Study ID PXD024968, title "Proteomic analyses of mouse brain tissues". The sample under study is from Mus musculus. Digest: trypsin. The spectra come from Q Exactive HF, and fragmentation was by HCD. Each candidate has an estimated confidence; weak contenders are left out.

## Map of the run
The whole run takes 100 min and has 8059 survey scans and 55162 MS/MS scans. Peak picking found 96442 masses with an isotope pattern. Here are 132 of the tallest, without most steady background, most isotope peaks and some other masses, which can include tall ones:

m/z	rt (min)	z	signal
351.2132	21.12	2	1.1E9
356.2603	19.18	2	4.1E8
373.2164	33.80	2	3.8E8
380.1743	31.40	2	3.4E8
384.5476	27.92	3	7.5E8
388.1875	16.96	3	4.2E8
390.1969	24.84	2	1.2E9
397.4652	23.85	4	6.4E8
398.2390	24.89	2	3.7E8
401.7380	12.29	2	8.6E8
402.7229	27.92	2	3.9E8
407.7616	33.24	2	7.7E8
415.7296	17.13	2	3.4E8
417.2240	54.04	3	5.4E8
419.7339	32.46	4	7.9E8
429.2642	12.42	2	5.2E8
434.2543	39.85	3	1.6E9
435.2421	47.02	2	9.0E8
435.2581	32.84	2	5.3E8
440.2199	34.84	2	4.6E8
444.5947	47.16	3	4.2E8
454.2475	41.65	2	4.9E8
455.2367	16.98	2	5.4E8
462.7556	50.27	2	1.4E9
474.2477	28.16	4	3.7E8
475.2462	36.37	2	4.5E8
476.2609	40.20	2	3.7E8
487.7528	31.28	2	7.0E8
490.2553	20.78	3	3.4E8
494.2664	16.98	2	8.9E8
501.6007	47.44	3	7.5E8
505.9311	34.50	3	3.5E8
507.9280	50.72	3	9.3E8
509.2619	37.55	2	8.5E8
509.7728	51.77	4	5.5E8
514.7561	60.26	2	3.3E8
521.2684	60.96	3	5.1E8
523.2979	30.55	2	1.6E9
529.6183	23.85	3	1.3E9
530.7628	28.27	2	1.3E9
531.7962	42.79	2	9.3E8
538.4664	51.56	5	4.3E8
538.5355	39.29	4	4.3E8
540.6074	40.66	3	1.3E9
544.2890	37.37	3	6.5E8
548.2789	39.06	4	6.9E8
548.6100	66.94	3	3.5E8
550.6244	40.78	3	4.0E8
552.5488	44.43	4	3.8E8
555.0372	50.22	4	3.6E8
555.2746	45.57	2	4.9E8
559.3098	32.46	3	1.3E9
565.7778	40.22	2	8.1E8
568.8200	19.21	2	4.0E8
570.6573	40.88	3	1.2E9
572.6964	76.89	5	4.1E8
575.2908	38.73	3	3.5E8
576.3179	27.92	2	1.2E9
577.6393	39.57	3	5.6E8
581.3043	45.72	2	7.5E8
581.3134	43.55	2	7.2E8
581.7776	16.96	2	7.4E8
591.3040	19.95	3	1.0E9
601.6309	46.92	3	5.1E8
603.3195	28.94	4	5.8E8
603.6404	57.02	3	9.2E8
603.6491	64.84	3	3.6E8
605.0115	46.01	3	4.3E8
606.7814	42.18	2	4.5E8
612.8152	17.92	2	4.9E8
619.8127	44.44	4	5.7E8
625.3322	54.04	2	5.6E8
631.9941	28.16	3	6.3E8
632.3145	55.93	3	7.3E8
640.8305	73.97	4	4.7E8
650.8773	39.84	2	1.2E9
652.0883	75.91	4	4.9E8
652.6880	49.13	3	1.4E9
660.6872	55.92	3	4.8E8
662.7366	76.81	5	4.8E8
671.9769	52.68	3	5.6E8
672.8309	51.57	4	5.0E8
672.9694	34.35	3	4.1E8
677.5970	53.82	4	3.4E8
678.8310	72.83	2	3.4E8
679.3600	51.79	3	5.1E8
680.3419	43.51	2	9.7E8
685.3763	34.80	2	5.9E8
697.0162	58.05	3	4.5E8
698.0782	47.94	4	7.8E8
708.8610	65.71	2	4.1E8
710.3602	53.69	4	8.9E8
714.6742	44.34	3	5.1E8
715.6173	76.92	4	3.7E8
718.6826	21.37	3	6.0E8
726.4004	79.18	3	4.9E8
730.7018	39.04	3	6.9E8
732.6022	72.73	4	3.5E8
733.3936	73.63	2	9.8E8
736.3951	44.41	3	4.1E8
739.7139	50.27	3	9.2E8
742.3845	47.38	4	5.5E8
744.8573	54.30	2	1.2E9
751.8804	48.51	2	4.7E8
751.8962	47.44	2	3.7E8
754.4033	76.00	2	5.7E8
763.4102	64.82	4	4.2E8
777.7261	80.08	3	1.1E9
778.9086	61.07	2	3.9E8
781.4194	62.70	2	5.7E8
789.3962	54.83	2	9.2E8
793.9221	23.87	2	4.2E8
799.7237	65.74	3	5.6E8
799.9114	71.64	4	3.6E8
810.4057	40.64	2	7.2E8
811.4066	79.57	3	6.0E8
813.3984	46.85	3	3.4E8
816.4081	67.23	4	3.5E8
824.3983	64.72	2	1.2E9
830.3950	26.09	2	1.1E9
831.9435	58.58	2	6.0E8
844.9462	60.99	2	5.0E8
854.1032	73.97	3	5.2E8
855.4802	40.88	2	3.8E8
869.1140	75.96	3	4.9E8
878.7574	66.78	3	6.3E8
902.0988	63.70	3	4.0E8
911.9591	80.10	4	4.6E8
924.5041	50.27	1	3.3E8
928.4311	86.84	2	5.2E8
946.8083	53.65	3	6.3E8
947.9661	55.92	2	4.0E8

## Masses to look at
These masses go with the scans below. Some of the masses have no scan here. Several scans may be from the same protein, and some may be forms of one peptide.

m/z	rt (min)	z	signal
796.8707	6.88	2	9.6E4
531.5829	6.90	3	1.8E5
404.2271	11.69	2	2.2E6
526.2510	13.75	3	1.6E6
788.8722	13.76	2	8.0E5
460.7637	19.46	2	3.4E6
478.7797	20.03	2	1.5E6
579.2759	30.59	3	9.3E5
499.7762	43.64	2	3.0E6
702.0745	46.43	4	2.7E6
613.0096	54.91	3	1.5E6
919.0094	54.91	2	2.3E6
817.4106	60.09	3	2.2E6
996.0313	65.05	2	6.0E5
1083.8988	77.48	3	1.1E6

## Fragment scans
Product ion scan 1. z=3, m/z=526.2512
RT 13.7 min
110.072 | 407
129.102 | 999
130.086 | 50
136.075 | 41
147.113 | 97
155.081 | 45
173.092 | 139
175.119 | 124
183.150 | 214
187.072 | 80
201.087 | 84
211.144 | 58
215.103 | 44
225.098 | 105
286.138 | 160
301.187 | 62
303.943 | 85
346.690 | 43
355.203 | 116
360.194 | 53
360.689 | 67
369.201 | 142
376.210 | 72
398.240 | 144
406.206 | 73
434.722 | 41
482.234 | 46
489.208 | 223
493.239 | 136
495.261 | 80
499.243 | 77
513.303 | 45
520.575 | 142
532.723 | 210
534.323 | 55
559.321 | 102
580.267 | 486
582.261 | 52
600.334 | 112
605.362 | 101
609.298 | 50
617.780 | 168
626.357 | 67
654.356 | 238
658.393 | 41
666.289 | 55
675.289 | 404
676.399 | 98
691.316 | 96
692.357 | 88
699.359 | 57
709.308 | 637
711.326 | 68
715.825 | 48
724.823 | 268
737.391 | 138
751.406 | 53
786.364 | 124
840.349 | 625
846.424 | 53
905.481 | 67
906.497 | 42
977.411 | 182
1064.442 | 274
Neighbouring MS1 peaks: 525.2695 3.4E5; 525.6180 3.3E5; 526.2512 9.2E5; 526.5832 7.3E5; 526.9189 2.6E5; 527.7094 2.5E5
What each peak is:
y1: 175.119
y4: 406.206
y5: 493.239
y6: 580.267
y7: 709.308
y8: 840.349
y9: 977.411
y9 2+: 489.208
y10: 1064.442
y10 2+: 532.723
y11 2+: 582.261
y12 2+: 617.780
y13 2+: 675.289
y14 2+: 724.823
b5: 513.303
b6: 600.334
b7: 737.391
b7 2+: 369.201
b8 2+: 434.722
b9 2+: 499.243
y13-H2O 2+: 666.289
y14-H2O 2+: 715.825
b2-NH3: 211.144
b7-H2O 2+: 360.194
b7-NH3 2+: 360.689
precursor-NH3 3+: 520.575
internal-DA: 187.072
internal-VD: 215.103
internal-SH: 225.098
internal-VDA: 286.138
immonium H: 110.072
Peptide: KVDAVSHMESSGSSR - almost certain
Probable second peptide in the scan: AEQAKEEIAAASTKK (3+), giving y1 147.113, b2 201.087, y5 534.323, y6 605.362, y7 676.399, b7 786.364

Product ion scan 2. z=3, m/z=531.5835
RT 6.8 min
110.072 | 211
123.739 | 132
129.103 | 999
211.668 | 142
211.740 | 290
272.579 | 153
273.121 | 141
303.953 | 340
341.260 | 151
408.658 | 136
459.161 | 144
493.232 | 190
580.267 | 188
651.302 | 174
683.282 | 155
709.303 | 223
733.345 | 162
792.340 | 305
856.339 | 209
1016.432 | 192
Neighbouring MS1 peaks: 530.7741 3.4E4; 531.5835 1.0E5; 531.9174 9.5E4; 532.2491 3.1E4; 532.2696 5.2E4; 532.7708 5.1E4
Against scan 1, this peptide measures about 16.00 Da heavier. Shared peaks include that scan's y5, y6 and y7. Moved by the same mass, divided by the ion's charge: that scan's y8 to 856.339, y13 2+ to 683.282.
What each peak is:
y5: 493.232
y6: 580.267
y7: 709.303
y8: 856.339
y13 2+: 683.282
y8-CH4SO: 792.340
y10-CH4SO: 1016.432
immonium H: 110.072
Peptide: KVDAVSHM[Oxidation]ESSGSSR - highly likely

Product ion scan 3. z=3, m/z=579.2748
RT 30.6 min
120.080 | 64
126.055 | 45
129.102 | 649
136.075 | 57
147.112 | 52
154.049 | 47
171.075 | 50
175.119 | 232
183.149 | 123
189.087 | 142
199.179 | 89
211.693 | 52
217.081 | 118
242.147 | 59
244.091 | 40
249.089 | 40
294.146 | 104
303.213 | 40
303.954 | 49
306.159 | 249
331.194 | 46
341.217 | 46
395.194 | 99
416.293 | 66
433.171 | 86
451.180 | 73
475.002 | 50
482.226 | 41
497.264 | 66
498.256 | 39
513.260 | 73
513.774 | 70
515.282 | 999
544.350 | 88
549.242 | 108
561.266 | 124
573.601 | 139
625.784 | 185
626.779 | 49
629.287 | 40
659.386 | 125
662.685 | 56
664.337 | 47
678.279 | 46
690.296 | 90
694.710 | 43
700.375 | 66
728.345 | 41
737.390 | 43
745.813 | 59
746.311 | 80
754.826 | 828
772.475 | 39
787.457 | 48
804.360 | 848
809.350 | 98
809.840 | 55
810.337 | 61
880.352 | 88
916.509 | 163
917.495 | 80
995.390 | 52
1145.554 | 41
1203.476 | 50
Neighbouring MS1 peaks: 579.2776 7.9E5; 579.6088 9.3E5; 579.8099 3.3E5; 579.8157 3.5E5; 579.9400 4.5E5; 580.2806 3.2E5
What each peak is:
y1: 175.119
y2: 306.159
y4: 549.242
y5: 678.279
y8: 995.390
y10 2+: 625.784
y12 2+: 754.826
y13 2+: 804.360
y12-H2O 2+: 745.813
y12-NH3 2+: 746.311
precursor-NH3 3+: 573.601
Peptide: KVEEVRDAMENEMR - almost certain

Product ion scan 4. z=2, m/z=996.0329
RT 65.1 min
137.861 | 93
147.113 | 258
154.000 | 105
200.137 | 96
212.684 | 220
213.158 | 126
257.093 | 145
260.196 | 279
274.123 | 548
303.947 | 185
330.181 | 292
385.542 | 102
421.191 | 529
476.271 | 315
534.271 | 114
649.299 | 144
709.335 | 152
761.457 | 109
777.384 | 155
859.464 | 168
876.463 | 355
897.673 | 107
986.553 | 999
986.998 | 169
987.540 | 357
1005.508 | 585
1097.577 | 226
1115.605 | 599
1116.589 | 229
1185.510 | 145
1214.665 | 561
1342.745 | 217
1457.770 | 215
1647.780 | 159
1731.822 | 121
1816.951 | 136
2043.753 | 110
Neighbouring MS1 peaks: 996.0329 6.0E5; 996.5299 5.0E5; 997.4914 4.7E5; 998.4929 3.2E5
What each peak is:
y1: 147.113
y2: 260.196
y4: 476.271
y9: 986.553
y10: 1115.605
y11: 1214.665
y12: 1342.745
y13: 1457.770
y15 2+: 859.464
b2: 274.123
b3: 421.191
b4: 534.271
b5: 649.299
b6: 777.384
b7: 876.463
b8: 1005.508
y10-H2O: 1097.577
Peptide: LC[Carbamidomethyl]FLDKVEPQATISEIK - almost certain

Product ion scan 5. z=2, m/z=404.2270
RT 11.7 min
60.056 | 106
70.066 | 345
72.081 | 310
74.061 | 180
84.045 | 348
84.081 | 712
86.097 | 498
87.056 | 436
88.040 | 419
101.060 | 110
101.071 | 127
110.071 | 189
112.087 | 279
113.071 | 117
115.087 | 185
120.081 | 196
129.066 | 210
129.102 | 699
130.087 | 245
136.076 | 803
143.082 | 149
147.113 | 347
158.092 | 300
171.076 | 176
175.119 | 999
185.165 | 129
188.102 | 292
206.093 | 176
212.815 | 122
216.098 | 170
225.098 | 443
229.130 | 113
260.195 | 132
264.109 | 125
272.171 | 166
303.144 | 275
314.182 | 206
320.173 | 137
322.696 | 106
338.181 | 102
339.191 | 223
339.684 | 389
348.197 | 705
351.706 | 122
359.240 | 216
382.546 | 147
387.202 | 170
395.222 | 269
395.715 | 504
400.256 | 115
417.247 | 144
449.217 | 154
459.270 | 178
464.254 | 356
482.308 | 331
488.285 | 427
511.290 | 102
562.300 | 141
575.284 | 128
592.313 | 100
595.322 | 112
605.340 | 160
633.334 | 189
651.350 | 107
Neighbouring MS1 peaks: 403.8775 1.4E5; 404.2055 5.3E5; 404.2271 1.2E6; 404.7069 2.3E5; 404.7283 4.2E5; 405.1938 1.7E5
What each peak is:
y1: 175.119
y2: 272.171
y4: 482.308
b2: 225.098
b6: 633.334
y1-NH3: 158.092
y6-H2O 2+: 351.706
a6: 605.340
precursor-H2O 2+: 395.222
precursor-NH3 2+: 395.715
immonium P: 70.066
immonium T: 74.061
immonium L/I: 86.097
immonium H: 110.071
immonium R-NH3: 112.087
Peptide: SHTPIPR - highly likely

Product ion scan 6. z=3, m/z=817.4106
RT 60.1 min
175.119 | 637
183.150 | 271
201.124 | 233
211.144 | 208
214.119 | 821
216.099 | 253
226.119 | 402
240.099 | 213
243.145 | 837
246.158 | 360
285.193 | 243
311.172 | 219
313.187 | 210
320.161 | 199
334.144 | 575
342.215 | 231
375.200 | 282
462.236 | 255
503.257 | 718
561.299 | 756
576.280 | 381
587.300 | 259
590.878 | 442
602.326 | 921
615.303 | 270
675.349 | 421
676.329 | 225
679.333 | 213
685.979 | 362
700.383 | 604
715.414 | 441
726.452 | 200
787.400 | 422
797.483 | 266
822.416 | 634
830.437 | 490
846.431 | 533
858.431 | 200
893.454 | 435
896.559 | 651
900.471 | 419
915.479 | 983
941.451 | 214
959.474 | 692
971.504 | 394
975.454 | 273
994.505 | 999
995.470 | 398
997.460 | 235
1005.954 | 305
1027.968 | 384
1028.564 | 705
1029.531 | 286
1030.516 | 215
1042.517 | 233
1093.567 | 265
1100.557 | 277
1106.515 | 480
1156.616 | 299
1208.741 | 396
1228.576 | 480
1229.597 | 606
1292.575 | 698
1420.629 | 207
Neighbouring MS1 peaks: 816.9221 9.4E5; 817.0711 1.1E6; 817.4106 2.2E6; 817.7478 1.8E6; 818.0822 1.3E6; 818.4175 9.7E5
What each peak is:
y3: 334.144
y4: 462.236
y5: 576.280
y6: 675.349
y7: 822.416
y8: 893.454
y9: 994.505
y10: 1093.567
b2: 201.124
b7: 787.400
b8: 900.471
b9: 971.504
b10: 1100.557
b11: 1229.597
b11 2+: 615.303
b12 2+: 679.333
b3-H2O: 311.172
internal-KPS: 313.187
internal-TAF: 320.161
internal-VNK: 342.215
Peptide: LSQDKQSLAEEQVTAFVNKPSM - almost certain

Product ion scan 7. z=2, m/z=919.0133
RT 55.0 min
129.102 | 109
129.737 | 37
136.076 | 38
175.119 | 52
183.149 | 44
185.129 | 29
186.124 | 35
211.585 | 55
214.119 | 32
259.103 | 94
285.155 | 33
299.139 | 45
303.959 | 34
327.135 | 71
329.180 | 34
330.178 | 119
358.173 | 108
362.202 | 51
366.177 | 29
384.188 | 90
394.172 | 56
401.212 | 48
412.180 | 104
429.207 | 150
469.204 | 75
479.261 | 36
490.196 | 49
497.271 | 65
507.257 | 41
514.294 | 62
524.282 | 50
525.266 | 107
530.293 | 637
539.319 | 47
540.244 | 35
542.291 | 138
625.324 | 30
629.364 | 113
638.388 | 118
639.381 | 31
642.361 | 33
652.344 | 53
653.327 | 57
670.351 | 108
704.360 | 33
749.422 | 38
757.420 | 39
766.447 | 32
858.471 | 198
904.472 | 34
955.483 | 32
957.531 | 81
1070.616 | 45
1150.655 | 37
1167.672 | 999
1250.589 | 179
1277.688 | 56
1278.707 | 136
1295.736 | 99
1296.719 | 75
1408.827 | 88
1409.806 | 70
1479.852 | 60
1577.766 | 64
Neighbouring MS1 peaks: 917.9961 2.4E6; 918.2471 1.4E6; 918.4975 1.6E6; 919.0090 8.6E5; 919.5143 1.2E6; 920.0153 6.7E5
What each peak is:
y3: 362.202
y5: 530.293
y6: 629.364
y7: 757.420
y8: 858.471
y9: 957.531
y10: 1070.616
y11: 1167.672
y12: 1295.736
y13: 1408.827
y14: 1479.852
b3: 259.103
b4: 358.173
b5: 429.207
b6: 542.291
b7: 670.351
y1-H2O: 129.102
y11-NH3: 1150.655
y12-NH3: 1278.707
b5-NH3: 412.180
b6-H2O: 524.282
b6-NH3: 525.266
b7-H2O: 652.344
b7-NH3: 653.327
a4: 330.178
a5: 401.212
a6: 514.294
a7: 642.361
internal-AL: 185.129
internal-NV-CO: 186.124
internal-NV: 214.119
internal-NVA: 285.155
internal-VTQ: 329.180
internal-PASQ: 384.188
internal-PLVTQ: 539.319
internal-PLVTQV: 638.388
Peptide: GSNVALQPLVTQVPASQK - almost certain

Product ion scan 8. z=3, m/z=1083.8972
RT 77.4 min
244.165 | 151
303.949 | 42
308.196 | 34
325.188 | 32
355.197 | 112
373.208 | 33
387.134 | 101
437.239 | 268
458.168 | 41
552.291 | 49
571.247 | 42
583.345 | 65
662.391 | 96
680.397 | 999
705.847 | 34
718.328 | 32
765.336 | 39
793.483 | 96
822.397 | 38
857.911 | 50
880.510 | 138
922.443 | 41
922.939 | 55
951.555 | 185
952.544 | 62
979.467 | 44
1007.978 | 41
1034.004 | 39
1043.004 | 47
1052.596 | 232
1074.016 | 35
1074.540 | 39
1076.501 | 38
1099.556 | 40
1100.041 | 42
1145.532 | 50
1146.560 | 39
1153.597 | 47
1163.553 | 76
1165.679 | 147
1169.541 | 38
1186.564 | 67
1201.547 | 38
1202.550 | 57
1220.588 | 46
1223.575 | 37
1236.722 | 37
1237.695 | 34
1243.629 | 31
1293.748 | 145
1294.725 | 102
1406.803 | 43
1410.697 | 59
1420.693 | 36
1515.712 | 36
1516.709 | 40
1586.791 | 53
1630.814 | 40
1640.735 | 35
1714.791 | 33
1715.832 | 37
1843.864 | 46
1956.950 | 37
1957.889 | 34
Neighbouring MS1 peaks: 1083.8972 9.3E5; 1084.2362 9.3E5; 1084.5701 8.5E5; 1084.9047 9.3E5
What each peak is:
y2: 244.165
y3: 373.208
y5: 583.345
y6: 680.397
y7: 793.483
y8: 880.510
y9: 951.555
y10: 1052.596
y11: 1165.679
y12: 1236.722
y13: 1293.748
y14: 1406.803
b7: 765.336
b10: 1076.501
b11: 1163.553
b15: 1515.712
b17 2+: 822.397
b18 2+: 857.911
b19: 1843.864
b19 2+: 922.443
b20: 1956.950
b22 2+: 1043.004
b23 2+: 1099.556
y3-H2O: 355.197
y6-H2O: 662.391
b11-H2O: 1145.532
b22-H2O 2+: 1034.004
internal-IPP: 308.196
internal-PPLE: 437.239
b19 2+ isotope: 922.939
b15 isotope: 1516.709
Peptide: SSVC[Carbamidomethyl]PPHPLTSPPSAAGAELGALTASIPPLEPK - almost certain

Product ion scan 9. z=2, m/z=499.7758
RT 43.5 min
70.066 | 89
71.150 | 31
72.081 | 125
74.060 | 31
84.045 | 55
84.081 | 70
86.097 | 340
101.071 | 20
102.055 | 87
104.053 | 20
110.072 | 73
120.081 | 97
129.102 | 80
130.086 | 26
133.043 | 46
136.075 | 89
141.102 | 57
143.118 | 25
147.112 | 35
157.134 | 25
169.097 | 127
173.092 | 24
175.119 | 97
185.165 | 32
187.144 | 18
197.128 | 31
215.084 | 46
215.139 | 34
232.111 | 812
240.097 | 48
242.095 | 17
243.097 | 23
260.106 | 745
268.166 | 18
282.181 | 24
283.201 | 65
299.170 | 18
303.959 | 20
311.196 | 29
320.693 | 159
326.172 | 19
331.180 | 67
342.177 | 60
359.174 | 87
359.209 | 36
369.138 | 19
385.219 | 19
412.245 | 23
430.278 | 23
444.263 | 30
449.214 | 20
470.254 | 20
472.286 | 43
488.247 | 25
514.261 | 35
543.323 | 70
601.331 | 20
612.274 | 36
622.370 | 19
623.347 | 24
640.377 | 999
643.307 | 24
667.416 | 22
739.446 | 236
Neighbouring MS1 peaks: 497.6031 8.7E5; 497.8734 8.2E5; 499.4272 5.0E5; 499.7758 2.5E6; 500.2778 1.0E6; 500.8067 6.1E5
What each peak is:
y1: 175.119
y4: 472.286
y5: 543.323
y6: 640.377
y6 2+: 320.693
y7: 739.446
b2: 260.106
b3: 359.174
y3-NH3: 342.177
y6-H2O: 622.370
y6-NH3: 623.347
b2-H2O: 242.095
a1: 133.043
a2: 232.111
a3: 331.180
internal-PA-CO: 141.102
internal-PA: 169.097
internal-VP: 197.128
internal-VPA: 268.166
internal-PAL: 282.181
immonium P: 70.066
immonium V: 72.081
immonium L/I: 86.097
Peptide: C[Carbamidomethyl]VVPALPSR - almost certain

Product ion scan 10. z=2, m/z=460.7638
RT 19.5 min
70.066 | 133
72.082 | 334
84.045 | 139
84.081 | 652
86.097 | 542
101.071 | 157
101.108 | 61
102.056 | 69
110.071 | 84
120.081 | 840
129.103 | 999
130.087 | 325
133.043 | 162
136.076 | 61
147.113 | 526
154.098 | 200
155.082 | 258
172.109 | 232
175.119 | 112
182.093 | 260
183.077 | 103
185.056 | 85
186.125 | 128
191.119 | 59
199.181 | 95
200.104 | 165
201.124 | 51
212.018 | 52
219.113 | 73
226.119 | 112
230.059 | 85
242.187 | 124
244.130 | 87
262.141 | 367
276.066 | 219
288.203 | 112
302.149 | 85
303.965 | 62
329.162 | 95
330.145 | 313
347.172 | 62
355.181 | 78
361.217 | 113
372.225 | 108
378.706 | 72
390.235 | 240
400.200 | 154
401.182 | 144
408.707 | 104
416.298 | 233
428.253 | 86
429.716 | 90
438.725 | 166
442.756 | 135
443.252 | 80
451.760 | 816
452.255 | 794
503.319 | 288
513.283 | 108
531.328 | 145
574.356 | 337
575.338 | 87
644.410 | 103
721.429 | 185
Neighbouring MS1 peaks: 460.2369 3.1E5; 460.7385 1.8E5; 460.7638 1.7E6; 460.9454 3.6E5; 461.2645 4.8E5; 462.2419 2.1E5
What each peak is:
y1: 147.113
y2: 262.141
y3: 390.235
y4: 503.319
y5: 574.356
y6: 721.429
y6 2+: 361.217
b2: 200.104
b3: 347.172
y1-H2O: 129.103
y1-NH3: 130.087
y2-H2O: 244.130
y3-H2O: 372.225
b2-H2O: 182.093
b2-NH3: 183.077
b3-H2O: 329.162
b3-NH3: 330.145
b4-H2O: 400.200
b4-NH3: 401.182
b5-H2O: 513.283
b7-H2O 2+: 378.706
a1: 101.071
a2: 172.109
precursor-H2O 2+: 451.760
precursor-NH3 2+: 452.255
internal-AF-CO: 191.119
internal-AF: 219.113
internal-LK: 242.187
internal-ALKD: 428.253
immonium Q-NH3: 84.045
immonium K-NH3: 84.081
immonium L/I: 86.097
immonium K: 101.108
immonium F: 120.081
Peptide: QAFALKDK - almost certain

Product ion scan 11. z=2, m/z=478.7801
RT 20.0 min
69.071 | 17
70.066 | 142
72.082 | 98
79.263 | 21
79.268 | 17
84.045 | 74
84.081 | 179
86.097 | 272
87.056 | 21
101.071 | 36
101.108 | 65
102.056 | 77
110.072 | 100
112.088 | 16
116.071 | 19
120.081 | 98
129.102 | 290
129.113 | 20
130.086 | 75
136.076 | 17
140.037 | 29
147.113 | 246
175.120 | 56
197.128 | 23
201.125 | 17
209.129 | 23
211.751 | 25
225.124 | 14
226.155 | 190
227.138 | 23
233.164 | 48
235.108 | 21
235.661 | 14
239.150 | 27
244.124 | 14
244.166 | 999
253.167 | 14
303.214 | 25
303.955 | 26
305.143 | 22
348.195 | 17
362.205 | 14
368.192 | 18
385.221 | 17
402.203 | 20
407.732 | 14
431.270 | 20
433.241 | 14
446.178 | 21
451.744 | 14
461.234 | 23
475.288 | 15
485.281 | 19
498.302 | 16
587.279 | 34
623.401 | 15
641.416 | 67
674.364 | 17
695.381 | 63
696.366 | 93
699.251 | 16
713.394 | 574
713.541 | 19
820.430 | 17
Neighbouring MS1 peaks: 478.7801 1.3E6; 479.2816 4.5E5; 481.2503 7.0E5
What each peak is:
y1: 147.113
y2: 244.166
b4: 485.281
b6: 713.394
y1-H2O: 129.102
y1-NH3: 130.086
y2-H2O: 226.155
y2-NH3: 227.138
b6-H2O: 695.381
b6-NH3: 696.366
b6-H2O 2+: 348.195
a1: 101.071
internal-SL: 201.125
internal-RLD: 385.221
internal-LRLD: 498.302
immonium P: 70.066
immonium Q-NH3: 84.045
immonium K-NH3: 84.081
immonium L/I: 86.097
immonium K: 101.108
immonium R-NH3: 112.088
immonium R: 129.113
Peptide: QSLRLDPK - about even

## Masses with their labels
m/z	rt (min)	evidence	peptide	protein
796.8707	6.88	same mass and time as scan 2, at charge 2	KVDAVSHM[Oxidation]ESSGSSR	Naca
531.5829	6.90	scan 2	KVDAVSHM[Oxidation]ESSGSSR	Naca
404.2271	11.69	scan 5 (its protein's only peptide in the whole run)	SHTPIPR	Myoz3 (rests on one peptide)
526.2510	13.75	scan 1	KVDAVSHMESSGSSR	Naca
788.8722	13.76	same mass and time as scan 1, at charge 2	KVDAVSHMESSGSSR	Naca
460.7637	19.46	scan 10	QAFALKDK	Slc25a12
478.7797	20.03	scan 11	QSLRLDPK (only a guess)	Tecr, if the peptide is right
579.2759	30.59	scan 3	KVEEVRDAMENEMR	Immt
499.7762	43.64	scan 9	C[Carbamidomethyl]VVPALPSR	Naca
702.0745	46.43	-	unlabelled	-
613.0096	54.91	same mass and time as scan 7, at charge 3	GSNVALQPLVTQVPASQK	Naca
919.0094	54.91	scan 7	GSNVALQPLVTQVPASQK	Naca
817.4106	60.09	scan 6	LSQDKQSLAEEQVTAFVNKPSM	Jph1
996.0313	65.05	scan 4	LC[Carbamidomethyl]FLDKVEPQATISEIK	Tecr
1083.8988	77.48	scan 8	SSVC[Carbamidomethyl]PPHPLTSPPSAAGAELGALTASIPPLEPK	Naca

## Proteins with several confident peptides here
- Scans 1, 2, 7, 8 and 9: 4 peptides of Nascent polypeptide-associated complex subunit alpha, muscle-specific form (Naca, P70670). These scans cover residues 146-178, 322-330, 377-394 and 665-679 of its 2187 residues.